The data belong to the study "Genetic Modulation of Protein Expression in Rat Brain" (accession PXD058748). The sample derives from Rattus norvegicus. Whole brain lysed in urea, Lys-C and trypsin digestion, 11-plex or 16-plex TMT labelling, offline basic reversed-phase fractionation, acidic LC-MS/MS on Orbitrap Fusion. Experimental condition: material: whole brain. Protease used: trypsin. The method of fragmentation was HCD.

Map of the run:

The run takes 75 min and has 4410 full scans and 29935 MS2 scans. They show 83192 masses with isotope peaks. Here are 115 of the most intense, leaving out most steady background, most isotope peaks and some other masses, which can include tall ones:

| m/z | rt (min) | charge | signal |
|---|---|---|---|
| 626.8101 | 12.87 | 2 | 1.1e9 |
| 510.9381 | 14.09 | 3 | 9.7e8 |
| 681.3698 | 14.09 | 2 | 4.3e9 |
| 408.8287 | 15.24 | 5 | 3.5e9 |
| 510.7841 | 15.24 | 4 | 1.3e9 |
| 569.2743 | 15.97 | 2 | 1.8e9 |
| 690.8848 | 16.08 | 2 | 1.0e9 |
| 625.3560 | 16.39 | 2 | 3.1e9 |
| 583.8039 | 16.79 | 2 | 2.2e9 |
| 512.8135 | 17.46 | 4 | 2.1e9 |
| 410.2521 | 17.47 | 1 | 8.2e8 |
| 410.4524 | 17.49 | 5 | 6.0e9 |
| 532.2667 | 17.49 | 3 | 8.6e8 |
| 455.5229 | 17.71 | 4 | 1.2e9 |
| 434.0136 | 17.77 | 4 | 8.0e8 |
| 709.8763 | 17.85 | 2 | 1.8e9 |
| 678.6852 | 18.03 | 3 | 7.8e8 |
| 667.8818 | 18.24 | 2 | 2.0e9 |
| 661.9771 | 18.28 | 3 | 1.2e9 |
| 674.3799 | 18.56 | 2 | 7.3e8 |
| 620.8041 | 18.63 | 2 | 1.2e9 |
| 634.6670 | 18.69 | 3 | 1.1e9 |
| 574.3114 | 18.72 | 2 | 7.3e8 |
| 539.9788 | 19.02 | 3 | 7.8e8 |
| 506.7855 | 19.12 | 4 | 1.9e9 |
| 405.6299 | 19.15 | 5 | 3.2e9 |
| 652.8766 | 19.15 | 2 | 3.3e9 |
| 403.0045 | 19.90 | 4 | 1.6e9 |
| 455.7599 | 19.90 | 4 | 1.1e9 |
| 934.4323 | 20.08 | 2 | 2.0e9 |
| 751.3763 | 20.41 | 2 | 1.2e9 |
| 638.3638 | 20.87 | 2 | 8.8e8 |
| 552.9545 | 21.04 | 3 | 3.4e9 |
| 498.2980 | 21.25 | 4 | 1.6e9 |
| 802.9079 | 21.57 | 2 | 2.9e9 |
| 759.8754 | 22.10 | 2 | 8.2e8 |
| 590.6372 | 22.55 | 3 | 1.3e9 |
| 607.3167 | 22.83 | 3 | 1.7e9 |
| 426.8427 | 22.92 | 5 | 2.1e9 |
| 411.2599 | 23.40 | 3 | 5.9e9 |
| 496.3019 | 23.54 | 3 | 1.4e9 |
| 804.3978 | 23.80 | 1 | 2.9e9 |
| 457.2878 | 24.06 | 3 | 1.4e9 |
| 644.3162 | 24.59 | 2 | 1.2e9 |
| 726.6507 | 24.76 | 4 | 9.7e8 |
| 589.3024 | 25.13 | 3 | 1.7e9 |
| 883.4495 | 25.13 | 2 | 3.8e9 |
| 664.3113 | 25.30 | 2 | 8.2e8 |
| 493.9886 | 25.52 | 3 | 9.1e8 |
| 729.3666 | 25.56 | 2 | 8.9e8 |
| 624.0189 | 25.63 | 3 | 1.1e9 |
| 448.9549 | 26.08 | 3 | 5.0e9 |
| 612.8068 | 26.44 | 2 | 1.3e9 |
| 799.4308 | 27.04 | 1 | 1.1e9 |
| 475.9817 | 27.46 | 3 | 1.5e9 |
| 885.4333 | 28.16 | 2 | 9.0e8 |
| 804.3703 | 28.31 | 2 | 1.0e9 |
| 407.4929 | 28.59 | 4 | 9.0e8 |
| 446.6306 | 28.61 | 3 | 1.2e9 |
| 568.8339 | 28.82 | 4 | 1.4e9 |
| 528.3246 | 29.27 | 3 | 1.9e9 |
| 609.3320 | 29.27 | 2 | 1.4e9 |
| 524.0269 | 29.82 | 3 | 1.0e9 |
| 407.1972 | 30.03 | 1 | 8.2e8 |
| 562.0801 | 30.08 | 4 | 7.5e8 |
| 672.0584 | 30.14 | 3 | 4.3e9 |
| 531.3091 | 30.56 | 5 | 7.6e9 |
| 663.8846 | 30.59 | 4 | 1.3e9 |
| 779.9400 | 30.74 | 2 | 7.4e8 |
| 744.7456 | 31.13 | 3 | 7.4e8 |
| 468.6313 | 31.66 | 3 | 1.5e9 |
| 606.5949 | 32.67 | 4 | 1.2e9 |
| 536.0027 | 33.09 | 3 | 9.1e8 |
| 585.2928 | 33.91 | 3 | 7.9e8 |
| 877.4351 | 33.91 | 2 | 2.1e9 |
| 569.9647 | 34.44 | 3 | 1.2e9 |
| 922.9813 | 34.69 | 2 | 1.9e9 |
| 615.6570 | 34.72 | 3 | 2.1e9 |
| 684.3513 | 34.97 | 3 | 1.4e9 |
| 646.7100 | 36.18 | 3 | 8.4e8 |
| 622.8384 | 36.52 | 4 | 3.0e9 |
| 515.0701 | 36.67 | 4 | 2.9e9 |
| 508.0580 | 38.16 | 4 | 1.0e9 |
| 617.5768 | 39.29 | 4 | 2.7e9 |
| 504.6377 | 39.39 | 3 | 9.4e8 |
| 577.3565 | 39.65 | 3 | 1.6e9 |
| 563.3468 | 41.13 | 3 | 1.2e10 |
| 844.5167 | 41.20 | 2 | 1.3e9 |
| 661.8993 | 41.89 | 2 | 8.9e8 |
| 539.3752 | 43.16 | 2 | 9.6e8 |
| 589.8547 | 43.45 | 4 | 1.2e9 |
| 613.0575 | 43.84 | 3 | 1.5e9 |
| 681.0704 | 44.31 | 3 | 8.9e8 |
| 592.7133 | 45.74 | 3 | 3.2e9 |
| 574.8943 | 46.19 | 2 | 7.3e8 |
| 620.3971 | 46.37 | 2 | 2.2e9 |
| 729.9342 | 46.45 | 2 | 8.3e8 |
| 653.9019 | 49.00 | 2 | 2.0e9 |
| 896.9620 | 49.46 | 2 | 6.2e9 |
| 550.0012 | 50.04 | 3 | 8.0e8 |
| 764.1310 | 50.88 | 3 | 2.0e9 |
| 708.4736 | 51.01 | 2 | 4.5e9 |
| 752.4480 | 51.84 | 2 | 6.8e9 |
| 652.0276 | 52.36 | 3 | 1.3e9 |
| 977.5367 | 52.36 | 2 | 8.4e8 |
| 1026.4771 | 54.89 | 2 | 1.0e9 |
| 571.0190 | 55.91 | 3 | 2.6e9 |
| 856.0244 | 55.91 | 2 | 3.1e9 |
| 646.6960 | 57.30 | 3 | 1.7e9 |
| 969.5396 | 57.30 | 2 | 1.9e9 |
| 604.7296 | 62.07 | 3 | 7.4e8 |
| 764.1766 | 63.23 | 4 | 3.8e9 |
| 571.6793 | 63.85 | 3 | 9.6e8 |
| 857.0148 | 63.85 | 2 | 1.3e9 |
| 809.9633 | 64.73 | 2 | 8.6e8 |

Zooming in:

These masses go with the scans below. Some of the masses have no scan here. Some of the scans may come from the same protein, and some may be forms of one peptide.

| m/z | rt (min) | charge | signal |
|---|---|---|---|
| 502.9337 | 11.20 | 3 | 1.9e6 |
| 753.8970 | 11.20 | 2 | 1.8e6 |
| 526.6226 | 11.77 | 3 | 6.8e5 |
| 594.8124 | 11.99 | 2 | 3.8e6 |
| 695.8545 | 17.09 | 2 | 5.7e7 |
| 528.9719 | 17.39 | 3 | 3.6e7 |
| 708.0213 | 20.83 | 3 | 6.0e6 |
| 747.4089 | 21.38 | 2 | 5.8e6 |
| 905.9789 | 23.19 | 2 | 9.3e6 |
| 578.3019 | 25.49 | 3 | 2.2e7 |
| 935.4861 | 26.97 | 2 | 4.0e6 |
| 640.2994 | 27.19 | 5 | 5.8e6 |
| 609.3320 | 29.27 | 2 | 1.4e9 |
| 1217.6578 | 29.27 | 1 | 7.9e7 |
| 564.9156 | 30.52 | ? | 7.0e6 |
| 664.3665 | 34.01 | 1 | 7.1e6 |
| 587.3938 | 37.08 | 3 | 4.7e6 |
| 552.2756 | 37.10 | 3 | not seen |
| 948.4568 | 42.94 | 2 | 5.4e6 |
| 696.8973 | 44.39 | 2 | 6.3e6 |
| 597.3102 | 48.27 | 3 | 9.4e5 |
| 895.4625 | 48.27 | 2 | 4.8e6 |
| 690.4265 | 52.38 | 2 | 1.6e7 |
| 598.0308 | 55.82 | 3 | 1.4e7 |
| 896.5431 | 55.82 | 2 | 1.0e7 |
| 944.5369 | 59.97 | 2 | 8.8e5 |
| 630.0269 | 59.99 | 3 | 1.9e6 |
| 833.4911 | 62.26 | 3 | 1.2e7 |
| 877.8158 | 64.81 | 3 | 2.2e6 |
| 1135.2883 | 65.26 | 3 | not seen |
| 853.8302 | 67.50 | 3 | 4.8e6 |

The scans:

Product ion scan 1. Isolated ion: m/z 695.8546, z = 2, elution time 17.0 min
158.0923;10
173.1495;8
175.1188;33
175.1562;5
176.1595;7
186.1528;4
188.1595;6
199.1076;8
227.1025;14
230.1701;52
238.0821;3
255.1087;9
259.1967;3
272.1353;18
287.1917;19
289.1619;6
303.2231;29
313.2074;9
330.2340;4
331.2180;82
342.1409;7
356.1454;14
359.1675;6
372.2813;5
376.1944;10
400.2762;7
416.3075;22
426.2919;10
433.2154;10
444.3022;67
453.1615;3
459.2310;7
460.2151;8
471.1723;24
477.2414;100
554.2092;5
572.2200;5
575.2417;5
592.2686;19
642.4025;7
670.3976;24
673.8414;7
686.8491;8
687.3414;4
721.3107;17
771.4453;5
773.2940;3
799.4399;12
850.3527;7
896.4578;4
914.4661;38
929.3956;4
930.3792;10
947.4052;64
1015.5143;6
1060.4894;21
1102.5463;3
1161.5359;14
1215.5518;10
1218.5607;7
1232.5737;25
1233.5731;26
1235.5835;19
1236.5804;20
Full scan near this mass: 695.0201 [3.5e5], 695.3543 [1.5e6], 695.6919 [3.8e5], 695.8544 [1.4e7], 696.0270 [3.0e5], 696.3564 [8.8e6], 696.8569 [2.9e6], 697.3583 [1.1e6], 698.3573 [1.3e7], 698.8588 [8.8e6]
Annotated peaks:
175.1188  y1 +R
289.1619  y2 +N
376.1944  y3 +S
477.2414  y4 +T
592.2686  y5 +D
721.3107  y6 +E
850.3527  y7 +E
947.4052  y8 +P
1060.4894  y9 +L
331.2180  b1 +(+229.16)-T
444.3022  b2 +L
670.3976  b4 +PE
799.4399  b5 +E
914.4661  b6 +D
1015.5143  b7 +T
1102.5463  b8 +S
158.0923  y1-NH3
272.1353  y2-NH3
359.1675  y3-NH3
459.2310  y4-H2O
460.2151  y4-NH3
575.2417  y5-NH3
929.3956  y8-H2O
930.3792  y8-NH3
426.2919  b2-H2O
896.4578  b6-H2O
303.2231  a1
416.3075  a2
642.4025  a4
771.4453  a5
686.8491  p-H2O²⁺
687.3414  p-NH3²⁺
199.1076  int PE-CO
227.1025  int PE
356.1454  int PEE
471.1723  int PEED
572.2200  int PEEDT
230.1701  tag ion
Best match: (+229.16)-TLPEEDTSNR [0.99]
From: F-box only protein 6 (Fbxo6, Q923V4)

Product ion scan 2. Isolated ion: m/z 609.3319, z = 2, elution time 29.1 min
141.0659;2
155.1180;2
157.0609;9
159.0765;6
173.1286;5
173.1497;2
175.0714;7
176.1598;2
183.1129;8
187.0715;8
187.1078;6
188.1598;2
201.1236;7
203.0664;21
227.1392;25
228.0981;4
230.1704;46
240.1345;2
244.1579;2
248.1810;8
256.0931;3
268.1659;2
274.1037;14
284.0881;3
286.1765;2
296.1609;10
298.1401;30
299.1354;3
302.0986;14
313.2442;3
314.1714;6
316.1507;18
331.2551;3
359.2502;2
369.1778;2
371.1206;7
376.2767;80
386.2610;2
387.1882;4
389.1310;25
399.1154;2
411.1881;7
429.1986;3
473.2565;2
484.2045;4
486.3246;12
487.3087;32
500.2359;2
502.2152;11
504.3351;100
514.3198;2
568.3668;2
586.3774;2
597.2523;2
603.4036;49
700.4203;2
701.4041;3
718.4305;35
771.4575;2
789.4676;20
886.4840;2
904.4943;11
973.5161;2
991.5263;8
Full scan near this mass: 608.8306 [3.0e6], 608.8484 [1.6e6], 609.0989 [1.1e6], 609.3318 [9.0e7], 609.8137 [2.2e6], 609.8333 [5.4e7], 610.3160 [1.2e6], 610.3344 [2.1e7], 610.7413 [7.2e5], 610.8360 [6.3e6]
Annotated peaks:
376.2767  y1 +K(+229.16)
504.3351  y2 +Q
603.4036  y3 +V
718.4305  y4 +D
789.4676  y5 +A
904.4943  y6 +D
991.5263  y7 +S
227.1392  b2 +(+42.01)-AL
314.1714  b3 +S
429.1986  b4 +D
500.2359  b5 +A
359.2502  y1-NH3
486.3246  y2-H2O
487.3087  y2-NH3
586.3774  y3-NH3
700.4203  y4-H2O
701.4041  y4-NH3
771.4575  y5-H2O
886.4840  y6-H2O
973.5161  y7-H2O
296.1609  b3-H2O
411.1881  b4-H2O
597.2523  b6-H2O
286.1765  a3
159.0765  int DA-CO
173.1286  int LS-CO
175.0714  int SD-CO
183.1129  int LS-H2O
187.0715  int DA
201.1236  int LS
203.0664  int SD
256.0931  int SDA-H2O
274.1037  int SDA
298.1401  int LSD-H2O
302.0986  int DAD
316.1507  int LSD
387.1882  int LSDA
389.1310  int SDAD
230.1704  tag ion
Best match: (+42.01)-ALSDADVQK(+229.16) [0.99]
From: V-type proton ATPase subunit E 1 (Atp6v1e1, Q6PCU2)

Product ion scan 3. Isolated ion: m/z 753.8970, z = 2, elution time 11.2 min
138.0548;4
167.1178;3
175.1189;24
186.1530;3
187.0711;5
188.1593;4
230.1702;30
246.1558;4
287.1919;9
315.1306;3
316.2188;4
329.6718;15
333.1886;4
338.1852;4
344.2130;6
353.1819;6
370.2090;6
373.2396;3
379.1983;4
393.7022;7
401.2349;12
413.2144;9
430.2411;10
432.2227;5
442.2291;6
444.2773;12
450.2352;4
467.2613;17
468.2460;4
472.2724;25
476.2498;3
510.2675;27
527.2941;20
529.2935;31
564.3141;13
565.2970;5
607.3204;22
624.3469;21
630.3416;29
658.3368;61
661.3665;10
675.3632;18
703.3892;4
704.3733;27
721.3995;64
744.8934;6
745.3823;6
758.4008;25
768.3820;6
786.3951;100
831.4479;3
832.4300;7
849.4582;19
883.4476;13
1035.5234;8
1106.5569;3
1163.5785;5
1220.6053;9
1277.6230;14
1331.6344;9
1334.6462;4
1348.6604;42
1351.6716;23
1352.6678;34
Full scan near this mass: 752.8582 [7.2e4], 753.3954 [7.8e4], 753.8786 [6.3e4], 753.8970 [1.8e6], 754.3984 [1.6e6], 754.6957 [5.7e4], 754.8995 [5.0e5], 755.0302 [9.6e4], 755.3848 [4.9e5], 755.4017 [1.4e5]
Annotated peaks:
175.1189  y1 +R
246.1558  y2 +A
333.1886  y3 +S
430.2411  y4 +P
527.2941  y5 +P
624.3469  y6 +P
721.3995  y7 +P
849.4582  y8 +Q
1035.5234  y10 +GE
1106.5569  y11 +A
1163.5785  y12 +G
1220.6053  y13 +G
287.1919  b1 +(+229.16)-G
344.2130  b2 +G
401.2349  b3 +G
472.2724  b4 +A
529.2935  b5 +G
658.3368  b6 +E
786.3951  b7 +Q
883.4476  b8 +P
413.2144  y4-NH3
510.2675  y5-NH3
607.3204  y6-NH3
703.3892  y7-H2O
704.3733  y7-NH3
831.4479  y8-H2O
832.4300  y8-NH3
768.3820  b7-H2O
316.2188  a2
373.2396  a3
444.2773  a4
630.3416  a6
758.4008  a7
744.8934  p-H2O²⁺
745.3823  p-NH3²⁺
187.0711  int GE
315.1306  int GEQ
353.1819  int PPSA
379.1983  int PPPS
450.2352  int PPPSA
476.2498  int PPPPS
230.1702  tag ion
Best match: (+229.16)-GGGAGEQPPPPSAR [0.99]
From: Serine/threonine-protein kinase BRSK1 (Brsk1, B2DD29)

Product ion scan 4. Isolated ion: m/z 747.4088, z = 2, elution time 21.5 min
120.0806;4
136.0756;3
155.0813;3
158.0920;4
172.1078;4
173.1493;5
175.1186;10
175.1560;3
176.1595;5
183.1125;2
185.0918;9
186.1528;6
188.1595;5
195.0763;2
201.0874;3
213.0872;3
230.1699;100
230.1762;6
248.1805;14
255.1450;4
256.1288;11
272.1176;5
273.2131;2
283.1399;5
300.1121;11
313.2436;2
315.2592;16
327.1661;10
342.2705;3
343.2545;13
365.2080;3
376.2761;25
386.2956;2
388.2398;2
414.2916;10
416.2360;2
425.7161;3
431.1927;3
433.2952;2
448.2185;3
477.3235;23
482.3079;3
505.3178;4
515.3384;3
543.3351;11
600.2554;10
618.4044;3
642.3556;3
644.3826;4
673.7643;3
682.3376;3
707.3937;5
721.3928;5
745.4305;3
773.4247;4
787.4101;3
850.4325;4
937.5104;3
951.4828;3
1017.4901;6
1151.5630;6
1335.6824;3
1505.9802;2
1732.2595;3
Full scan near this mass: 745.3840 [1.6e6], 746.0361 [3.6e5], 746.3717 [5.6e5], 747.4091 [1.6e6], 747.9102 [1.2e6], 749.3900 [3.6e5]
Annotated peaks:
376.2761  y1 +K(+229.16)
477.3235  y2 +T
721.3928  y4 +ED
850.4325  y5 +E
951.4828  y6 +T
1151.5630  y8 +AE
343.2545  b1 +(+229.16)-I
414.2916  b2 +A
543.3351  b3 +E
644.3826  b4 +T
773.4247  b5 +E
1017.4901  b7 +ED
315.2592  a1
386.2956  a2
515.3384  a3
745.4305  a5
230.1699  tag ion
Best match: (+229.16)-IAETEEDTK(+229.16) [0.99]
From: FERM and PDZ domain-containing protein 4 (Frmpd4, A0A8I6ALA6)

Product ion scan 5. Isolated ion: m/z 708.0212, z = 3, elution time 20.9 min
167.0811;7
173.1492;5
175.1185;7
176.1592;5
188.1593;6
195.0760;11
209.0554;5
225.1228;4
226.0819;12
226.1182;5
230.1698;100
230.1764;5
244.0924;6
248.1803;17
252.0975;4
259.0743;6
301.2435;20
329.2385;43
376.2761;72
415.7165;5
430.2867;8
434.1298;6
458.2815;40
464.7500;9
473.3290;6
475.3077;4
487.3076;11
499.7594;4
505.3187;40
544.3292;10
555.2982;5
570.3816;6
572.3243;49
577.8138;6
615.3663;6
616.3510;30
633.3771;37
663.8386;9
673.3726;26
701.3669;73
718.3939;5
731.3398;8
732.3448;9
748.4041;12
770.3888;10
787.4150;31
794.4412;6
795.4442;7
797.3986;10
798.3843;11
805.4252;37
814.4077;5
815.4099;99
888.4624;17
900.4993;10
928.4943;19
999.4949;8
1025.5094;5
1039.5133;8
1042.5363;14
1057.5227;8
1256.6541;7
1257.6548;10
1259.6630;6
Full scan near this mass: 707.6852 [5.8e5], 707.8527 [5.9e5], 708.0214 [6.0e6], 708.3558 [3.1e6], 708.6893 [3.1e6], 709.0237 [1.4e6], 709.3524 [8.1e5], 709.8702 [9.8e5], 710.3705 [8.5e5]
Annotated peaks:
376.2761  y1 +K(+229.16)
505.3187  y2 +E
633.3771  y3 +Q
748.4041  y4 +D
805.4252  y5 +G
329.2385  b1 +(+229.16)-V
458.2815  b2 +E
572.3243  b3 +N
701.3669  b4 +E
815.4099  b5 +N
928.4943  b6 +L
1042.5363  b7 +N
487.3076  y2-H2O
615.3663  y3-H2O
616.3510  y3-NH3
787.4150  y5-H2O
888.4624  y6-CH4SO
555.2982  b3-NH3
797.3986  b5-H2O
798.3843  b5-NH3
1025.5094  b7-NH3
301.2435  a1
430.2867  a2
544.3292  a3
673.3726  a4
900.4993  a6
226.0819  int EN-H2O
244.0924  int EN
230.1698  tag ion
Best match: (+229.16)-VENENLNQM(+15.99)GDQEK(+229.16) [0.99]
From: Metabotropic glycine receptor (Gpr158, D4A6L0)

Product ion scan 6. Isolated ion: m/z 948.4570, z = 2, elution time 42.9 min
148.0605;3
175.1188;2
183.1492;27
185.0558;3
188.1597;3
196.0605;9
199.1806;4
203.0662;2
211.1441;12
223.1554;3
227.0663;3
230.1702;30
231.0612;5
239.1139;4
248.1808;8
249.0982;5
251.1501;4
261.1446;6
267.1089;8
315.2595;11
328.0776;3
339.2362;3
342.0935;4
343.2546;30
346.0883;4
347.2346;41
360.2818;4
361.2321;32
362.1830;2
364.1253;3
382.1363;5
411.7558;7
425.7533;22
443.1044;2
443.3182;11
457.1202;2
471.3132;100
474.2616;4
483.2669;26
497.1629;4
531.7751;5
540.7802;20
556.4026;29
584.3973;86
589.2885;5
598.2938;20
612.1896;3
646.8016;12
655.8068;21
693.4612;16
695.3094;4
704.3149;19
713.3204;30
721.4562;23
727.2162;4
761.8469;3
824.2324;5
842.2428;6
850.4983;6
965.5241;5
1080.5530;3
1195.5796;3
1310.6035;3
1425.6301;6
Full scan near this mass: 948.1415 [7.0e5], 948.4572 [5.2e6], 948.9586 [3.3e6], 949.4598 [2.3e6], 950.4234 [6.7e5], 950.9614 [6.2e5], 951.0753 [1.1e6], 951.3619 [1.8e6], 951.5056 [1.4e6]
Annotated peaks:
148.0605  y1 +E
261.1446  y2 +I
343.2546  b1 +(+229.16)-L
471.3132  b2 +Q
584.3973  b3 +L
721.4562  b4 +H
850.4983  b5 +E
965.5241  b6 +D
1080.5530  b7 +D
540.7802  b7²⁺
1195.5796  b8 +D
598.2938  b8²⁺
1310.6035  b9 +D
655.8068  b9²⁺
1425.6301  b10 +D
713.3204  b10²⁺
761.8469  b11²⁺ +P
531.7751  b7-H2O²⁺
589.2885  b8-H2O²⁺
646.8016  b9-H2O²⁺
704.3149  b10-H2O²⁺
315.2595  a1
443.3182  a2
556.4026  a3
693.4612  a4
183.1492  int PL-CO
203.0662  int DD-CO
211.1441  int PL
223.1554  int LH-CO
231.0612  int DD
239.1139  int HE-CO
249.0982  int HE-H2O
251.1501  int LH
267.1089  int HE
346.0883  int DDD
364.1253  int HED-H2O
382.1363  int HED
497.1629  int HEDD
230.1702  tag ion
Best match: (+229.16)-LQLHEDDDDDPLIE [0.99]
From: bis(5'-adenosyl)-triphosphatase (Enpp4, A0ABK0LW61)

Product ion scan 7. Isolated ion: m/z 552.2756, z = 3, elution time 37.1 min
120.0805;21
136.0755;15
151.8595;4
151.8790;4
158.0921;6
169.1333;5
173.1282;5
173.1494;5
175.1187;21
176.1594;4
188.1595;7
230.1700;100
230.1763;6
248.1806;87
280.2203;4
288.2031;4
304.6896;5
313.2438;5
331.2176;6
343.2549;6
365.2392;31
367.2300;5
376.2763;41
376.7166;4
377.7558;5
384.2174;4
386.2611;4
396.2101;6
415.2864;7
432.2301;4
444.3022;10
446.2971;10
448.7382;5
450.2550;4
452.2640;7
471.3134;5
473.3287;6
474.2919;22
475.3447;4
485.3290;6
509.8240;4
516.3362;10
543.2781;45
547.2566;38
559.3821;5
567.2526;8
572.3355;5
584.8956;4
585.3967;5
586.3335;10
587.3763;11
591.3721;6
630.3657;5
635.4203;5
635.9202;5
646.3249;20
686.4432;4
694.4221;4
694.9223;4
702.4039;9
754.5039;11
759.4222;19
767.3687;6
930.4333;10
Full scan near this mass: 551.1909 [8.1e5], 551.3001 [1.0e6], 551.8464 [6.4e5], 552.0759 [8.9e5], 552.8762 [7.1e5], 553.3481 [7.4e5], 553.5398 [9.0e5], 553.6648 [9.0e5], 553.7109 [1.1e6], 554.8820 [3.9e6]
Annotated peaks:
175.1187  y1 +R
567.2526  y4 +YND
767.3687  y6 +TV
432.2301  b2 +(+229.16)-SD
547.2566  b3 +D
646.3249  b4 +V
158.0921  y1-NH3
136.0755  immonium Y
230.1700  tag ion
Best match: (+229.16)-SDDVIETVYNDR [0.99]
From: Rho guanine nucleotide exchange factor 10 (Arhgef10, A6IWD5)

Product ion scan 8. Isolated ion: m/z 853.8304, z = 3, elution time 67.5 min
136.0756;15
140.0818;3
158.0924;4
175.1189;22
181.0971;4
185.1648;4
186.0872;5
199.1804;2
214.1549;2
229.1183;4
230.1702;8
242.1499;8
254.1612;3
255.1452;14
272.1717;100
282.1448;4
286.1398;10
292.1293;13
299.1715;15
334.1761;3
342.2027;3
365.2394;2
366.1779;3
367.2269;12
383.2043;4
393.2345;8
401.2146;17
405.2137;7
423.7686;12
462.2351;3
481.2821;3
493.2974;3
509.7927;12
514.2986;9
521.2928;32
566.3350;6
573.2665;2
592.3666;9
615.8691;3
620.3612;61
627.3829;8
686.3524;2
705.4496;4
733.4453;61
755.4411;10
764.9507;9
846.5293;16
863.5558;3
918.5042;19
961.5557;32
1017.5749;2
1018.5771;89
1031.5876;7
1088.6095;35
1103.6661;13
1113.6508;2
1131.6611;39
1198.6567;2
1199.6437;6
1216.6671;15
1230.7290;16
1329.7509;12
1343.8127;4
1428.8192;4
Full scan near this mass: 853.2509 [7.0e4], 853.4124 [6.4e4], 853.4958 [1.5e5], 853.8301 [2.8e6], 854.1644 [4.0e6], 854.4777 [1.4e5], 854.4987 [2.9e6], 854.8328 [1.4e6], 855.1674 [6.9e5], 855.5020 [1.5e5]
Annotated peaks:
175.1189  y1 +R
272.1717  y2 +P
401.2146  y3 +E
514.2986  y4 +L
627.3829  y5 +L
755.4411  y6 +Q
918.5042  y7 +Y
1031.5876  y8 +L
1088.6095  y9 +G
1216.6671  y10 +Q
1329.7509  y11 +L
1428.8192  y12 +V
393.2345  b1 +(+229.16)-Y
521.2928  b2 +Q
620.3612  b3 +V
733.4453  b4 +L
846.5293  b5 +L
961.5557  b6 +D
1018.5771  b7 +G
1131.6611  b8 +L
1230.7290  b9 +V
1343.8127  b10 +L
158.0924  y1-NH3
254.1612  y2-H2O
255.1452  y2-NH3
383.2043  y3-H2O
1198.6567  y10-H2O
1199.6437  y10-NH3
1113.6508  b8-H2O
365.2394  a1
493.2974  a2
592.3666  a3
705.4496  a4
1103.6661  a8
186.0872  int QG
214.1549  int LQ-CO
229.1183  int LD
242.1499  int LQ
286.1398  int LDG
292.1293  int YQ
299.1715  int LQG
334.1761  int GLY
342.2027  int LLD
405.2137  int LYQ
462.2351  int QGLY
136.0756  immonium Y
230.1702  tag ion
Best match: (+229.16)-YQVLLDGLVLQGLYQLLEPR [0.99]
From: V-type proton ATPase subunit E 1 (Atp6v1e1, Q6PCU2)

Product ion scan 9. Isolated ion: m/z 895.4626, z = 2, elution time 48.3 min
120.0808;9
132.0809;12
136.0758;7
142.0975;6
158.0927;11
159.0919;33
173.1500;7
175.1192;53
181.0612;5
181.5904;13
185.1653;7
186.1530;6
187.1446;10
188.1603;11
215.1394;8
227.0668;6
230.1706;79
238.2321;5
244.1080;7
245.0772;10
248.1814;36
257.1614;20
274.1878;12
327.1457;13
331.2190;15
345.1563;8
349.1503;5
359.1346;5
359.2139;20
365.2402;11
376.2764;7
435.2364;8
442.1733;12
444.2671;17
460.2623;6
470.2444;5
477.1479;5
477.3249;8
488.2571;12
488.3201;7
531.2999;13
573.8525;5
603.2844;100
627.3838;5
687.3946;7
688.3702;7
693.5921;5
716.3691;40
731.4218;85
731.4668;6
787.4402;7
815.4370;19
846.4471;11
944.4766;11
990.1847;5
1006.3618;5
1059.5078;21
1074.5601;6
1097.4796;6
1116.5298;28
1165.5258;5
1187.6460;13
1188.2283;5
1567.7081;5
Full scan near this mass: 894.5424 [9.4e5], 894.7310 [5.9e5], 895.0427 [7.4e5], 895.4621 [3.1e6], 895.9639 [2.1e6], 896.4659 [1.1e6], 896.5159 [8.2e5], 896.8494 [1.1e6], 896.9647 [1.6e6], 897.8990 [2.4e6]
Annotated peaks:
175.1192  y1 +R
274.1878  y2 +V
488.3201  y4 +TI
731.4218  y6 +GW
846.4471  y7 +D
1074.5601  y9 +VE
1187.6460  y10 +I
359.2139  b1 +(+229.16)-E
488.2571  b2 +E
603.2844  b3 +D
716.3691  b4 +I
815.4370  b5 +V
944.4766  b6 +E
1059.5078  b7 +D
1116.5298  b8 +G
158.0927  y1-NH3
257.1614  y2-NH3
470.2444  b2-H2O
331.2190  a1
460.2623  a2
688.3702  a4
787.4402  a5
187.1446  int TI-CO
215.1394  int TI
227.0668  int ED-H2O
244.1080  int GW
245.0772  int ED
327.1457  int GWT-H2O
345.1563  int GWT
359.1346  int DGW
159.0919  immonium W
230.1706  tag ion
Best match: (+229.16)-EEDIVEDGWTIVR [0.99]
From: Pre-rRNA-processing protein TSR2 homolog (Tsr2, A0A8I5ZLR7)

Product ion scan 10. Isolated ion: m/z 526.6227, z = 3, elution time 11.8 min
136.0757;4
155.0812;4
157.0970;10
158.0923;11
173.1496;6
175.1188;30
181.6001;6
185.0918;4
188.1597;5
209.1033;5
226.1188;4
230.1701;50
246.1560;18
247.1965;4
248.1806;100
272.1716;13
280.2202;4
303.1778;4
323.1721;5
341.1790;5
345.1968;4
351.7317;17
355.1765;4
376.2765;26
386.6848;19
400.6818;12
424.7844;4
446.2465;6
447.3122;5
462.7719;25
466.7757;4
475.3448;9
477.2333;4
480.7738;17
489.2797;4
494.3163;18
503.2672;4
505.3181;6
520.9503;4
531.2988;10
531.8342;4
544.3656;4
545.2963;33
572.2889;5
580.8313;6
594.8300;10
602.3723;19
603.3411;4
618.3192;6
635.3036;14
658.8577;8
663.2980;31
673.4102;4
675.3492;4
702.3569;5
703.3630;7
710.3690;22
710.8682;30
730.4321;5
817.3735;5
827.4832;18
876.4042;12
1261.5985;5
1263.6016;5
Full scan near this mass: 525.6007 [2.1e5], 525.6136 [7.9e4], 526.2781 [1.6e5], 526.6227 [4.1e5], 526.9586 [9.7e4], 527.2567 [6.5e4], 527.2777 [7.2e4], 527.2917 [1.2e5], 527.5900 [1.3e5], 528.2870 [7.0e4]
Annotated peaks:
175.1188  y1 +R
489.2797  y4 +VQS
618.3192  y5 +E
876.4042  y7 +EE
351.7317  b2²⁺ +(+229.16)-K(+229.16)D
480.7738  b4²⁺ +EE
545.2963  b5²⁺ +E
594.8300  b6²⁺ +V
658.8577  b7²⁺ +Q
158.0923  y1-NH3
520.9503  p-NH3³⁺
230.1701  tag ion
Best match: (+229.16)-K(+229.16)DEEEVQSR [0.85]
From: Transient receptor potential cation channel subfamily M member 3 (Trpm3, A0A8I6ALW5)

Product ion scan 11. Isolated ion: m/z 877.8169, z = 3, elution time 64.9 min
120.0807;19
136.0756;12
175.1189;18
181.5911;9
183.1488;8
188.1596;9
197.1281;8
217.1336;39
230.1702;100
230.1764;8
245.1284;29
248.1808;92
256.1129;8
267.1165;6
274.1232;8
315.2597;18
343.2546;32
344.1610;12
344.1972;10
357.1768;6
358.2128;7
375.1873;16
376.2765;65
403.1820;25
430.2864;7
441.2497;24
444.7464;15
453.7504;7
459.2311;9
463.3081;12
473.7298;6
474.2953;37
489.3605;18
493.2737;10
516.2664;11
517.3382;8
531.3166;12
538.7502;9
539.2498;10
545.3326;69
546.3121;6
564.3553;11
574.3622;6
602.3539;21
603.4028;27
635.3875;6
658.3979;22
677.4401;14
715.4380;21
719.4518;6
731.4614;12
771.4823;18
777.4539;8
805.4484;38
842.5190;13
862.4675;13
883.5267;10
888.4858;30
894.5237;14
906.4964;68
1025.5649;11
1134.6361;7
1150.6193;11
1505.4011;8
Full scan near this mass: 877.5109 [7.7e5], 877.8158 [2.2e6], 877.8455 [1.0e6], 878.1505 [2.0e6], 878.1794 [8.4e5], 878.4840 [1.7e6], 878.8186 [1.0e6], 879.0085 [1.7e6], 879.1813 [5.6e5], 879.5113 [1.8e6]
Annotated peaks:
376.2765  y1 +K(+229.16)
489.3605  y2 +L
603.4028  y3 +N
731.4614  y4 +Q
894.5237  y5 +Y
1025.5649  y6 +M
343.2546  b1 +(+229.16)-L
474.2953  b2 +M
545.3326  b3 +A
805.4484  b5 +PY
906.4964  b6 +T
1150.6193  b8 +PF
888.4858  b6-H2O
315.2597  a1
517.3382  a3
777.4539  a5
358.2128  int PFL
120.0807  immonium F
136.0756  immonium Y
230.1702  tag ion
Best match: (+229.16)-LMAPYTPFLTELMYQNLK(+229.16) [0.99]
From: Isoleucine--tRNA ligase, cytoplasmic (Iars1, F1LS86)

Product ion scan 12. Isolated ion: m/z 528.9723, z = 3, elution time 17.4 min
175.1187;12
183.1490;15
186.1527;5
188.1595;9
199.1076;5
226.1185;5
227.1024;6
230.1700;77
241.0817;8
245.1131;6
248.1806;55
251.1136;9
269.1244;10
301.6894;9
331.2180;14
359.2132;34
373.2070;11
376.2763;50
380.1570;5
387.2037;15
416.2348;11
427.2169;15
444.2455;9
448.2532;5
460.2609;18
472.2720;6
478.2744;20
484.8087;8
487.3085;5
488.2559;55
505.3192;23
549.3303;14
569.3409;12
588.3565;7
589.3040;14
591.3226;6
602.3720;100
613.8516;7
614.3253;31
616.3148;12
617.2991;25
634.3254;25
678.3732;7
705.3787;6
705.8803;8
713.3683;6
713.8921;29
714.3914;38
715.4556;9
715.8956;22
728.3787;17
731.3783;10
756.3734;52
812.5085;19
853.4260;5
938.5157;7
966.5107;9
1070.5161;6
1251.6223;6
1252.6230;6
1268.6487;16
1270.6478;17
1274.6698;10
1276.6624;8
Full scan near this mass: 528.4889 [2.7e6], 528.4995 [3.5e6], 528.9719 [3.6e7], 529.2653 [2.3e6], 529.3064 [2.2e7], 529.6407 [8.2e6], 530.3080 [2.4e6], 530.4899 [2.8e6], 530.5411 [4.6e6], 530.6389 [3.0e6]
Annotated peaks:
376.2763  y1 +K(+229.16)
505.3192  y2 +E
602.3720  y3 +P
301.6894  y3²⁺
715.4556  y4 +L
812.5085  y5 +P
484.8087  y6²⁺ +R
549.3303  y7²⁺ +E
613.8516  y8²⁺ +E
359.2132  b1 +(+229.16)-E
488.2559  b2 +E
617.2991  b3 +E
387.2037  b4²⁺ +R
487.3085  y2-H2O
756.3734  b4-NH3
853.4260  b5-NH3
427.2169  b5-NH3²⁺
966.5107  b6-NH3
331.2180  a1
460.2609  a2
589.3040  a3
199.1076  int PE-CO
227.1024  int PE
230.1700  tag ion
Best match: (+229.16)-EEERPLPEK(+229.16) [0.99]
From: Potassium voltage-gated channel subfamily A member 1 (Kcna1, P10499)

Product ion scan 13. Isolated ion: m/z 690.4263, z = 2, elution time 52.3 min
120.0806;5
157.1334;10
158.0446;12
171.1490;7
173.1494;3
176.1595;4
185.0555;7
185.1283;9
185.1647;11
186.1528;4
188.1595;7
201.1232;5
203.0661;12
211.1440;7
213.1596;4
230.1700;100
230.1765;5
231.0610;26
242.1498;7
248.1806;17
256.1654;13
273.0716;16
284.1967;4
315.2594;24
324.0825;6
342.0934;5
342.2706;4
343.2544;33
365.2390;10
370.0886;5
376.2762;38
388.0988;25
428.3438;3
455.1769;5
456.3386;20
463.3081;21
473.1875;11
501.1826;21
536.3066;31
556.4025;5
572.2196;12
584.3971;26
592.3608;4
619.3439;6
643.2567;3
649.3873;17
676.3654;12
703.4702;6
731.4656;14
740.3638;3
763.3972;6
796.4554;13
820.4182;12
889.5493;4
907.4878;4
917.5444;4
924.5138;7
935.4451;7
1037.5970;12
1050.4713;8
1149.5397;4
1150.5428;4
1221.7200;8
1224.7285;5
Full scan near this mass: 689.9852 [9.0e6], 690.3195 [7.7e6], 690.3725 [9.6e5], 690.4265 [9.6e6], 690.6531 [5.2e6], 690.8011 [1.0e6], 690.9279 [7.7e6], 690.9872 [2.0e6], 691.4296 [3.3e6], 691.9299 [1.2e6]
Annotated peaks:
376.2762  y1 +K(+229.16)
463.3081  y2 +S
649.3873  y3 +W
796.4554  y4 +F
924.5138  y5 +Q
1037.5970  y6 +L
343.2544  b1 +(+229.16)-I
456.3386  b2 +L
584.3971  b3 +Q
731.4656  b4 +F
917.5444  b5 +W
907.4878  y5-NH3
315.2594  a1
428.3438  a2
556.4025  a3
703.4702  a4
889.5493  a5
120.0806  immonium F
230.1700  tag ion
Best match: (+229.16)-ILQFWSK(+229.16) [0.99]
From: Isoleucine--tRNA ligase, cytoplasmic (Iars1, F1LS86)

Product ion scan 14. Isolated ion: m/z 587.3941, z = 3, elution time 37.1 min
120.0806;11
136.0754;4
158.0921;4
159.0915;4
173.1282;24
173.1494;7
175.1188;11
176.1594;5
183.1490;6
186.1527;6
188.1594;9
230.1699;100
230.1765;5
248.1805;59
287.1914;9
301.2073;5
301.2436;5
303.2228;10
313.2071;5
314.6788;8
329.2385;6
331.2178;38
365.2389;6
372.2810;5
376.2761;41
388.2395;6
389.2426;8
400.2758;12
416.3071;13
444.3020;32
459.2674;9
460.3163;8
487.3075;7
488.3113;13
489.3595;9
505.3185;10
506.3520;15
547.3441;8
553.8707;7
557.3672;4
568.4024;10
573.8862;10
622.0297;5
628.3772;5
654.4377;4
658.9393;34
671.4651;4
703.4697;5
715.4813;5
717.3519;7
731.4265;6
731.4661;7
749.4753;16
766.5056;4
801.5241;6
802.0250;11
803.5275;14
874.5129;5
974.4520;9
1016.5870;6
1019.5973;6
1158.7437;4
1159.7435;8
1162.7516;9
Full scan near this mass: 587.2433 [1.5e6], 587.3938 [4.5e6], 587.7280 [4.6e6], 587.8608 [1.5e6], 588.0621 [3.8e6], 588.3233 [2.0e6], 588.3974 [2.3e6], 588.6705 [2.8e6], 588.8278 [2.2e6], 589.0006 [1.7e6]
Annotated peaks:
376.2761  y1 +K(+229.16)
489.3595  y2 +L
749.4753  y4 +YP
553.8707  y5²⁺ +K(+229.16)
658.9393  y7²⁺ +PI
715.4813  y8²⁺ +I
331.2178  b1 +(+229.16)-T
444.3020  b2 +I
654.4377  b4 +PI
506.3520  b5²⁺ +K(+229.16)
568.4024  y3-H2O
731.4661  y4-H2O
303.2228  a1
416.3071  a2
136.0754  immonium Y
230.1699  tag ion
Best match: (+229.16)-TIPIK(+229.16)YPLK(+229.16) [0.99]
From: Isoleucine--tRNA ligase, cytoplasmic (Iars1, F1LS86)

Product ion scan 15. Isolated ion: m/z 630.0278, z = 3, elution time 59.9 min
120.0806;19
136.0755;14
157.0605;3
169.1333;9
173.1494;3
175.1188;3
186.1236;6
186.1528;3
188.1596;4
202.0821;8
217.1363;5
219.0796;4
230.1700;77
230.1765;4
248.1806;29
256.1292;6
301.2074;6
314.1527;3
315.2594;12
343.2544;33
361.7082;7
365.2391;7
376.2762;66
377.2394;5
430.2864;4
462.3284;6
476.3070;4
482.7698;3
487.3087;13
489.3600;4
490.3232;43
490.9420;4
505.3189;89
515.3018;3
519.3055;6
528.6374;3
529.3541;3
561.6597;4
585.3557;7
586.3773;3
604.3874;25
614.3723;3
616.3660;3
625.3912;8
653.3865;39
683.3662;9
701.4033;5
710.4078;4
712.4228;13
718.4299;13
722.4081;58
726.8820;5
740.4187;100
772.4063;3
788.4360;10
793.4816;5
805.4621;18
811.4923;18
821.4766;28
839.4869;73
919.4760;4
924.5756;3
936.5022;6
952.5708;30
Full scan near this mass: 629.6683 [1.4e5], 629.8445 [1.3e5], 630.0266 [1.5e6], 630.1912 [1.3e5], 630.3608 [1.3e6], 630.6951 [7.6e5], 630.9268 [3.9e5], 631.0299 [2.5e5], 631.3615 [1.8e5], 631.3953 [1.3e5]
Annotated peaks:
376.2762  y1 +K(+229.16)
505.3189  y2 +E
604.3874  y3 +V
718.4299  y4 +N
805.4621  y5 +S
936.5022  y6 +M
343.2544  b1 +(+229.16)-L
490.3232  b2 +F
653.3865  b3 +Y
740.4187  b4 +S
839.4869  b5 +V
952.5708  b6 +L
487.3087  y2-H2O
586.3773  y3-H2O
701.4033  y4-NH3
788.4360  y5-NH3
919.4760  y6-NH3
722.4081  b4-H2O
821.4766  b5-H2O
315.2594  a1
462.3284  a2
625.3912  a3
712.4228  a4
811.4923  a5
924.5756  a6
202.0821  int SN
219.0796  int MS
120.0806  immonium F
136.0755  immonium Y
230.1700  tag ion
Best match: (+229.16)-LFYSVLMSNVEK(+229.16) [0.99]
From: NADP-dependent malic enzyme (Me1, P13697)

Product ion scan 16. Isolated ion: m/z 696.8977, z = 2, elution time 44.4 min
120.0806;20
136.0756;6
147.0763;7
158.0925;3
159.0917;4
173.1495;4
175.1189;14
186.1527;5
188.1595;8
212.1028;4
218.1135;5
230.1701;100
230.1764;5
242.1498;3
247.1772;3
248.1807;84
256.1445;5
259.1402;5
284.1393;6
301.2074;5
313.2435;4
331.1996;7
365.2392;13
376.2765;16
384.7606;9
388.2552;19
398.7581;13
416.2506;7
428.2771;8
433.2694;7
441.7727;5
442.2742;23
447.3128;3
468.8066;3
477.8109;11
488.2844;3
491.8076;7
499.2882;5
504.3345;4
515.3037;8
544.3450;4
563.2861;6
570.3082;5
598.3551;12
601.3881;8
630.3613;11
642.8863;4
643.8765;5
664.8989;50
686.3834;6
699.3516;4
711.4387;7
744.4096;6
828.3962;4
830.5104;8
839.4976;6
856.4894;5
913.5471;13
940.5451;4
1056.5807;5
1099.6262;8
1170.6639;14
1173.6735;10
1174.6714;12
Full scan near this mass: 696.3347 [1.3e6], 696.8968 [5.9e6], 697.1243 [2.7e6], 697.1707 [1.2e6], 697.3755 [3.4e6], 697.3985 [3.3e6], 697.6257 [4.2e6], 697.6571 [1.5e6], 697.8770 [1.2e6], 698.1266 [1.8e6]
Annotated peaks:
175.1189  y1 +R
830.5104  y7
416.2506  b1 +(+229.16)-W
563.2861  b2 +M(+15.99)
158.0925  y1-NH3
259.1402  y2-NH3
913.5471  y8-CH4SO
499.2882  b2-CH4SO
598.3551  b3-CH4SO
711.4387  b4-CH4SO
839.4976  b5-CH4SO
940.5451  b6-CH4SO
1099.6262  b7-H2O
388.2552  a1
664.8989  p-CH4SO²⁺
159.0917  immonium W
230.1701  tag ion
Best match: (+229.16)-WM(+15.99)VIQTLTR [0.90]
From: Brefeldin A-inhibited guanine nucleotide-exchange protein 1 (Arfgef1, D4A631) (or a close relative)

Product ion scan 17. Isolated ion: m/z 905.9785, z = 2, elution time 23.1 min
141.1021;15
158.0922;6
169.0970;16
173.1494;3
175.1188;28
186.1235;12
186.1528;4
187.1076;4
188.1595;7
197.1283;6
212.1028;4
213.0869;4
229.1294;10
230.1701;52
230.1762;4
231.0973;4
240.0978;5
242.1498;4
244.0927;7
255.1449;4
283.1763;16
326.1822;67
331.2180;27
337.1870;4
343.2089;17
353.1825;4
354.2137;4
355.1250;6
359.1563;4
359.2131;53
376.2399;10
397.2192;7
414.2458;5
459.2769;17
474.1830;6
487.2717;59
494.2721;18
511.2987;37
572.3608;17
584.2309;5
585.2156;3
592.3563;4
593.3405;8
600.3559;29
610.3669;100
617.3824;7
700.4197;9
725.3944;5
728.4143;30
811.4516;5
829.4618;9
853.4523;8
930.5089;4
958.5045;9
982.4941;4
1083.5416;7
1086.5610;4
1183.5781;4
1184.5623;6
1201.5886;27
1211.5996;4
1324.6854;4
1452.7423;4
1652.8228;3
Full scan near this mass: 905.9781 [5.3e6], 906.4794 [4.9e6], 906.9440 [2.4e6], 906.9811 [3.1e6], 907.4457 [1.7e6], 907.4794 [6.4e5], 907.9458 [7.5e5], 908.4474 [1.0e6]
Annotated peaks:
175.1188  y1 +R
343.2089  y3 +PA
414.2458  y4 +A
511.2987  y5 +P
610.3669  y6 +V
725.3944  y7 +D
853.4523  y8 +Q
982.4941  y9 +E
1083.5416  y10 +T
1211.5996  y11 +Q
1324.6854  y12 +L
1452.7423  y13 +Q
359.2131  b1 +(+229.16)-E
487.2717  b2 +Q
600.3559  b3 +L
728.4143  b4 +Q
829.4618  b5 +T
958.5045  b6 +E
1086.5610  b7 +Q
1201.5886  b8 +D
158.0922  y1-NH3
229.1294  y2-NH3
326.1822  y3-NH3
397.2192  y4-NH3
494.2721  y5-NH3
593.3405  y6-NH3
811.4516  b5-H2O
1183.5781  b8-H2O
1184.5623  b8-NH3
331.2180  a1
459.2769  a2
572.3608  a3
700.4197  a4
930.5089  a6
141.1021  int PA-CO
169.0970  int PA
197.1283  int VP
213.0869  int TE-H2O
231.0973  int TE
242.1498  int QL
244.0927  int QD
337.1870  int PAPA
359.1563  int QTE
474.1830  int TEQD
230.1701  tag ion
Best match: (+229.16)-EQLQTEQDVPAPAR [0.99]
From: E3 ubiquitin-protein ligase RNF170 (Rnf170, A6IVZ0)

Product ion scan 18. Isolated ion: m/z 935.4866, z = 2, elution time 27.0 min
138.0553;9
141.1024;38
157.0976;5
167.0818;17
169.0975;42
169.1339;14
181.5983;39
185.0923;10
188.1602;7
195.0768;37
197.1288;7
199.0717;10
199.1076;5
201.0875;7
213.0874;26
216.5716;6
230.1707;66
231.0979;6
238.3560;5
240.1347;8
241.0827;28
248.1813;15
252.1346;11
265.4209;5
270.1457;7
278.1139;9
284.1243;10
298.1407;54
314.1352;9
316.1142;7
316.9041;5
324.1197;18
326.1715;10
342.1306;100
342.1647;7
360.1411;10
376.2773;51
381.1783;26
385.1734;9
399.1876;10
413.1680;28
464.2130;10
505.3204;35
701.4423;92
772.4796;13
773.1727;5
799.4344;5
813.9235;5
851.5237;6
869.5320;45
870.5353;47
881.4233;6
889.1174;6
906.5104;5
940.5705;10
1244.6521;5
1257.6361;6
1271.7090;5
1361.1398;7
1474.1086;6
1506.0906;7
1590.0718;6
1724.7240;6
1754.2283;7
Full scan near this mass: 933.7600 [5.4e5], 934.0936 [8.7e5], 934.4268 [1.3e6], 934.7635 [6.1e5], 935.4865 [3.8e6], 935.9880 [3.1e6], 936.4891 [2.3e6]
Annotated peaks:
376.2773  y1 +K(+229.16)
505.3204  y2 +E
701.4423  y4 +PV
772.4796  y5 +A
869.5320  y6 +P
940.5705  y7 +A
1271.7090  y10 +ETT
360.1411  b3 +(+42.01)-SET
851.5237  y6-H2O
241.0827  b2-H2O
342.1306  b3-H2O
413.1680  b4-H2O
231.0979  a2
240.1347  int APA
252.1346  int TAP-H2O
270.1457  int TAP
298.1407  int PAE
326.1715  int PVE
399.1876  int ETAP
230.1707  tag ion
870.5353  y6 isotope
Best match: (+42.01)-SETAPAETTAPAPVEK(+229.16) [0.99]
From: Histone H1.5 (H1-5, D3ZBN0)

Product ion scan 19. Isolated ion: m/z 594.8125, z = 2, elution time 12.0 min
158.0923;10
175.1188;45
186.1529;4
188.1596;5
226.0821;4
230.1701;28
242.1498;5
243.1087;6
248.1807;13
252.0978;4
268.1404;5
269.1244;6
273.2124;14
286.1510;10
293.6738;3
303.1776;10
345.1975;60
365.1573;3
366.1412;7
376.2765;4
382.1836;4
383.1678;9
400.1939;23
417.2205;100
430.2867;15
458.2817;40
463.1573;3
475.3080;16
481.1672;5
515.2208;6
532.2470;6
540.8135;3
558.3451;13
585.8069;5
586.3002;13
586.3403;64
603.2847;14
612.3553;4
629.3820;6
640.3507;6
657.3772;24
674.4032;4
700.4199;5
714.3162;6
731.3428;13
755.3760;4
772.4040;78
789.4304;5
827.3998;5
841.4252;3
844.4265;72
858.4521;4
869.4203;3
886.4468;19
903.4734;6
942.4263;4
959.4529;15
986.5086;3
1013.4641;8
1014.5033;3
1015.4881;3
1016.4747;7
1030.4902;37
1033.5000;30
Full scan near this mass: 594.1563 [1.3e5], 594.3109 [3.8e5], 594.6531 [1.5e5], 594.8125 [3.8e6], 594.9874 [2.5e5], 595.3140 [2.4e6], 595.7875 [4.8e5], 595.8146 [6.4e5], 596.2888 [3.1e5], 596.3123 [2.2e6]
Annotated peaks:
175.1188  y1 +R
303.1776  y2 +Q
417.2205  y3 +N
532.2470  y4 +D
603.2847  y5 +A
731.3428  y6 +Q
844.4265  y7 +L
345.1975  b1 +(+229.16)-D
458.2817  b2 +L
586.3403  b3 +Q
657.3772  b4 +A
772.4040  b5 +D
886.4468  b6 +N
1014.5033  b7 +Q
158.0923  y1-NH3
286.1510  y2-NH3
400.1939  y3-NH3
515.2208  y4-NH3
714.3162  y6-NH3
827.3998  y7-NH3
640.3507  b4-NH3
755.3760  b5-NH3
869.4203  b6-NH3
430.2867  a2
558.3451  a3
629.3820  a4
858.4521  a6
986.5086  a7
585.8069  p-H2O²⁺
586.3002  p-NH3²⁺
242.1498  int LQ
243.1087  int NQ
230.1701  tag ion
Best match: (+229.16)-DLQADNQR [0.99]
From: Nuclear distribution protein nudE-like 1 (Ndel1, Q78PB6)

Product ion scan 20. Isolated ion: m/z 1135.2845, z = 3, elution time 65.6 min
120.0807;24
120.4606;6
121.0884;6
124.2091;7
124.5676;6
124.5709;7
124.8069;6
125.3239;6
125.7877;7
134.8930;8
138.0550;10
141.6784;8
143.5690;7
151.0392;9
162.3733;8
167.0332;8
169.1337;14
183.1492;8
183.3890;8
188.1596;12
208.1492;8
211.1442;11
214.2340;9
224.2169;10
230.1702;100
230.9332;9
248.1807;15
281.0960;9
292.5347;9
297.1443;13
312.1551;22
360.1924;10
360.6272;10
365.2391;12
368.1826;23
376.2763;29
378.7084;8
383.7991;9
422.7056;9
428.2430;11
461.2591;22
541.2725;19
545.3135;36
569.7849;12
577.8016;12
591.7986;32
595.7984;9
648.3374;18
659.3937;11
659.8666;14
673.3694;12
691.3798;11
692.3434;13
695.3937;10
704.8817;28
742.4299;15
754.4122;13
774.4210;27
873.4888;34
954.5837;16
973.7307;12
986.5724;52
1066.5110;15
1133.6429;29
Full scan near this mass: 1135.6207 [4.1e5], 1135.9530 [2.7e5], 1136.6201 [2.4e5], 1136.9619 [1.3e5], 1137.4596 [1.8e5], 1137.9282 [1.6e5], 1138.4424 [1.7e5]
Annotated peaks:
376.2763  y1 +K(+229.16)
545.3135  b3 +(+229.16)-LSD
673.3694  b4 +Q
774.4210  b5 +T
873.4888  b6 +V
986.5724  b7 +L
1133.6429  b8 +F
659.3937  y4-CH4SO
360.1924  int IVM(+15.99)
120.0807  immonium F
230.1702  tag ion
Best match: (+229.16)-LSDQTVLFQGAGEAALGIAHLIVM(+15.99)AM(+15.99)EK(+229.16) [0.90]
From: NADP-dependent malic enzyme (Me1, P13697)

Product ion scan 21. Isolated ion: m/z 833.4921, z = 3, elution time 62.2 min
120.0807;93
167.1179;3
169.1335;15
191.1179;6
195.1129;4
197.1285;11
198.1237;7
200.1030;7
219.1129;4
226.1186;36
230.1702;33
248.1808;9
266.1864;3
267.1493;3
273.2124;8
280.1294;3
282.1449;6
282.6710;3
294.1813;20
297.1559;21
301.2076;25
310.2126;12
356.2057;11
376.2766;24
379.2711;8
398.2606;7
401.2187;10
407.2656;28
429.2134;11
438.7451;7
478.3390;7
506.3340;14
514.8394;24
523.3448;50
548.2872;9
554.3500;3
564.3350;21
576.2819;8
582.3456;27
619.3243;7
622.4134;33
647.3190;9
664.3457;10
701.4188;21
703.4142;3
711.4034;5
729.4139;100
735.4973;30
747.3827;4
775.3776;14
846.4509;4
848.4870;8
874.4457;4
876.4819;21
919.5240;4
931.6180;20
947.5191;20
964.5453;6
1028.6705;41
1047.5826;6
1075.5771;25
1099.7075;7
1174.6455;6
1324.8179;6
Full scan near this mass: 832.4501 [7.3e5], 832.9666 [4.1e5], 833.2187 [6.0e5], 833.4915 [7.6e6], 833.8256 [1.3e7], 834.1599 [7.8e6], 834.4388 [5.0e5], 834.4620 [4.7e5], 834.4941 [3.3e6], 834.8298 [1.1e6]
Annotated peaks:
376.2766  y1 +K(+229.16)
523.3448  y2 +F
622.4134  y3 +V
735.4973  y4 +L
931.6180  y6 +PV
1028.6705  y7 +P
514.8394  y7²⁺
1099.7075  y8 +A
1324.8179  y10 +PQ
301.2076  b1 +(+229.16)-A
398.2606  b2 +P
582.3456  b4 +PS
729.4139  b5 +F
876.4819  b6 +F
947.5191  b7 +A
1075.5771  b8 +Q
1174.6455  b9 +V
564.3350  b4-H2O
711.4034  b5-H2O
273.2124  a1
554.3500  a4
701.4188  a5
848.4870  a6
919.5240  a7
1047.5826  a8
167.1179  int PP-CO
169.1335  int VP-CO
191.1179  int FA-CO
195.1129  int PP
197.1285  int VP
198.1237  int PQ-CO
200.1030  int AQ
219.1129  int FA
226.1186  int PQ
282.1449  int PPS
294.1813  int PPV
297.1559  int PQA
310.2126  int PVL
407.2656  int PPVL
429.2134  int PPSF
506.3340  int PPVLV
576.2819  int PPSFF
647.3190  int PPSFFA
120.0807  immonium F
230.1702  tag ion
Best match: (+229.16)-APPSFFAQVPQAPPVLVFK(+229.16) [0.99]
From: Aspartate aminotransferase, cytoplasmic (Got1, P13221)

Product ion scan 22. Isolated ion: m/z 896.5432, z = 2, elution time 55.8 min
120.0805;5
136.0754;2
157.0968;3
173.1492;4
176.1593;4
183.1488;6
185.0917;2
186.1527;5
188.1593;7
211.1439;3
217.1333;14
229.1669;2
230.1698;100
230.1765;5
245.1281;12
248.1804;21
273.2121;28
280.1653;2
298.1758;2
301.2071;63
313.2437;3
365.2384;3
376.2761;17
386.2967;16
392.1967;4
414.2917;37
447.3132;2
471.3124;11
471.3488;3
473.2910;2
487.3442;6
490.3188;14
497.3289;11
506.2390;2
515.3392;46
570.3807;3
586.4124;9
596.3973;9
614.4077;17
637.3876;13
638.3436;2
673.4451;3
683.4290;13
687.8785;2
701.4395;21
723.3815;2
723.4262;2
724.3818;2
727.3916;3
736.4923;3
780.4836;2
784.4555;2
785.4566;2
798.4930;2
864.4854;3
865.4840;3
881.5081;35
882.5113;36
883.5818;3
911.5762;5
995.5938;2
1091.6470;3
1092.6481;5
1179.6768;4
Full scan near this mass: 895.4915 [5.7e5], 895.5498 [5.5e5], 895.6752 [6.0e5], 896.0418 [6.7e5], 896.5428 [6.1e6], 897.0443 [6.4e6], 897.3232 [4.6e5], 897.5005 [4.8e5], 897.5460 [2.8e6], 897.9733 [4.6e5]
Annotated peaks:
376.2761  y1 +K(+229.16)
490.3188  y2 +N
637.3876  y3 +F
784.4555  y4 +F
881.5081  y5 +P
1091.6470  y7 +PI
301.2071  b1 +(+229.16)-A
414.2917  b2 +I
515.3392  b3 +T
614.4077  b4 +V
701.4395  b5 +S
798.4930  b6 +P
911.5762  b7 +I
473.2910  y2-NH3
864.4854  y5-NH3
497.3289  b3-H2O
596.3973  b4-H2O
683.4290  b5-H2O
780.4836  b6-H2O
273.2121  a1
386.2967  a2
487.3442  a3
586.4124  a4
673.4451  a5
883.5818  a7
157.0968  int SP-CO
183.1488  int PI-CO
185.0917  int SP
211.1439  int PI
217.1333  int PF-CO
245.1281  int PF
280.1653  int SPI-H2O
298.1758  int SPI
392.1967  int PFF
506.2390  int PFFN
120.0805  immonium F
230.1698  tag ion
865.4840  y5-NH3 isotope
882.5113  y5 isotope
Best match: (+229.16)-AITVSPIPFFNK(+229.16) [0.99]
From: Auxilin (Dnajc6, A0A8I6AMT9)

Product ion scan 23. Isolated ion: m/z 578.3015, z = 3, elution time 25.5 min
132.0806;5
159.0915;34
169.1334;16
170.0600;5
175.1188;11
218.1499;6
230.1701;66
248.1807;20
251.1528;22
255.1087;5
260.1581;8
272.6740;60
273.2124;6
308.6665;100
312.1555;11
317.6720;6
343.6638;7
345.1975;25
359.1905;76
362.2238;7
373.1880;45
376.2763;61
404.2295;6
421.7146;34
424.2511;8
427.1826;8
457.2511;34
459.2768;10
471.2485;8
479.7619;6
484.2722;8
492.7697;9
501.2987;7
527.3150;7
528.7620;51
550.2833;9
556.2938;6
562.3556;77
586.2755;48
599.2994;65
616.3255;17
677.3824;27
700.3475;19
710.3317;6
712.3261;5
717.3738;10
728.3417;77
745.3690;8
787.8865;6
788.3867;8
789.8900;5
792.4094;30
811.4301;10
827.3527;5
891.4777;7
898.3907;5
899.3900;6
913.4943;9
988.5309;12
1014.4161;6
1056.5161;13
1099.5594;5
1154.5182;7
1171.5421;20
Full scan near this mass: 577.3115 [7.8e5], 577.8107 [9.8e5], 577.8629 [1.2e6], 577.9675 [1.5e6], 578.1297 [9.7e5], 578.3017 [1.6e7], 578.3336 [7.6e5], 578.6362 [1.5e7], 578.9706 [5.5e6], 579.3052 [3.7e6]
Annotated peaks:
376.2763  y1 +K(+229.16)
562.3556  y2 +W
677.3824  y3 +D
792.4094  y4 +D
891.4777  y5 +V
988.5309  y6 +P
345.1975  b1 +(+229.16)-D
501.2987  b2 +R
251.1528  b2²⁺
616.3255  b3 +D
308.6665  b3²⁺
745.3690  b4 +E
373.1880  b4²⁺
421.7146  b5²⁺ +P
471.2485  b6²⁺ +V
1056.5161  b7 +D
528.7620  b7²⁺
1171.5421  b8 +D
586.2755  b8²⁺
1099.5594  y7-H2O
550.2833  y7-H2O²⁺
484.2722  b2-NH3
599.2994  b3-NH3
728.3417  b4-NH3
1154.5182  b8-NH3
717.3738  a4
312.1555  int PVD
427.1826  int PVDD
159.0915  immonium W
230.1701  tag ion
Best match: (+229.16)-DRDEPVDDWK(+229.16) [0.99]
From: F-box only protein 6 (Fbxo6, Q923V4)

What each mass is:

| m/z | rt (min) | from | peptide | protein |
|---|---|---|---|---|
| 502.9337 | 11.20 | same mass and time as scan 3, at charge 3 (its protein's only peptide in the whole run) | (+229.16)-GGGAGEQPPPPSAR | Brsk1 (rests on one peptide) |
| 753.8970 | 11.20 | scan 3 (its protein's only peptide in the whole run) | (+229.16)-GGGAGEQPPPPSAR | Brsk1 (rests on one peptide) |
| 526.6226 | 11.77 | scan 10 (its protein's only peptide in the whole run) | (+229.16)-K(+229.16)DEEEVQSR | Trpm3 (rests on one peptide) |
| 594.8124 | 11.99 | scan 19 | (+229.16)-DLQADNQR | Ndel1 |
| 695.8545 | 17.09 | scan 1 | (+229.16)-TLPEEDTSNR | Fbxo6 |
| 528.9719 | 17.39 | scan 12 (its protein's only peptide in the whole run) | (+229.16)-EEERPLPEK(+229.16) | Kcna1 (rests on one peptide) |
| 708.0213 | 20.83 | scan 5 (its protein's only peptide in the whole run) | (+229.16)-VENENLNQM(+15.99)GDQEK(+229.16) | Gpr158 (rests on one peptide) |
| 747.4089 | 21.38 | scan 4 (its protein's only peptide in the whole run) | (+229.16)-IAETEEDTK(+229.16) | Frmpd4 (rests on one peptide) |
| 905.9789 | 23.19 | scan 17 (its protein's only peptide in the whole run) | (+229.16)-EQLQTEQDVPAPAR | Rnf170 (rests on one peptide) |
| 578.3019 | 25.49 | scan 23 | (+229.16)-DRDEPVDDWK(+229.16) | Fbxo6 |
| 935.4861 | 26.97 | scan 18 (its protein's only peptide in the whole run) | (+42.01)-SETAPAETTAPAPVEK(+229.16) | H1-5 (rests on one peptide) |
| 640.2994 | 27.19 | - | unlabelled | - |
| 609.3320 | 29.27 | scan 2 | (+42.01)-ALSDADVQK(+229.16) | Atp6v1e1 |
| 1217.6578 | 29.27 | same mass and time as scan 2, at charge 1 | (+42.01)-ALSDADVQK(+229.16) | Atp6v1e1 |
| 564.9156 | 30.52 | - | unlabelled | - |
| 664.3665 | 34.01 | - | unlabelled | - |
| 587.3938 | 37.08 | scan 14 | (+229.16)-TIPIK(+229.16)YPLK(+229.16) | Iars1 |
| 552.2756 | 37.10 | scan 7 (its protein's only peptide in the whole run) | (+229.16)-SDDVIETVYNDR | Arhgef10 (rests on one peptide) |
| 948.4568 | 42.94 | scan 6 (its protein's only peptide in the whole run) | (+229.16)-LQLHEDDDDDPLIE | Enpp4 (rests on one peptide) |
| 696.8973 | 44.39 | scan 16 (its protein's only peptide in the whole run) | (+229.16)-WM(+15.99)VIQTLTR | Arfgef1 (or a close relative) (rests on one peptide) |
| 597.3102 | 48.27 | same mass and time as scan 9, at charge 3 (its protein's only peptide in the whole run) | (+229.16)-EEDIVEDGWTIVR | Tsr2 (rests on one peptide) |
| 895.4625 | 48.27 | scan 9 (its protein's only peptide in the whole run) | (+229.16)-EEDIVEDGWTIVR | Tsr2 (rests on one peptide) |
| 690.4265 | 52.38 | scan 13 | (+229.16)-ILQFWSK(+229.16) | Iars1 |
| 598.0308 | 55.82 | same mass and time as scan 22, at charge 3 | (+229.16)-AITVSPIPFFNK(+229.16) | Dnajc6 |
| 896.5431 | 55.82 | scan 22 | (+229.16)-AITVSPIPFFNK(+229.16) | Dnajc6 |
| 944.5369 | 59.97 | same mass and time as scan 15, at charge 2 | (+229.16)-LFYSVLMSNVEK(+229.16) | Me1 |
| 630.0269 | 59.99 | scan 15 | (+229.16)-LFYSVLMSNVEK(+229.16) | Me1 |
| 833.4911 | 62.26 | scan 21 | (+229.16)-APPSFFAQVPQAPPVLVFK(+229.16) | Got1 |
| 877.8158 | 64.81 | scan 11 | (+229.16)-LMAPYTPFLTELMYQNLK(+229.16) | Iars1 |
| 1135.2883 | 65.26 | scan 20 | (+229.16)-LSDQTVLFQGAGEAALGIAHLIVM(+15.99)AM(+15.99)EK(+229.16) | Me1 |
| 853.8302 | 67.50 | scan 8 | (+229.16)-YQVLLDGLVLQGLYQLLEPR | Atp6v1e1 |

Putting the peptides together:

- Scans 1 and 23: 2 peptides of F-box only protein 6 (Fbxo6, Q923V4). These scans cover residues 58-67 and 261-270 of its 284 residues.
- Scans 2 and 8: 2 peptides of V-type proton ATPase subunit E 1 (Atp6v1e1, Q6PCU2). These scans cover residues 2-10 and 112-131 of its 226 residues.
- Scans 11, 13 and 14: 3 peptides of Isoleucine--tRNA ligase, cytoplasmic (Iars1, F1LS86). These scans cover residues 18-24, 768-785 and 840-848 of its 1262 residues.
- Scans 15 and 20: 2 peptides of NADP-dependent malic enzyme (Me1, P13697). These scans cover residues 85-96 and 292-319 of its 572 residues.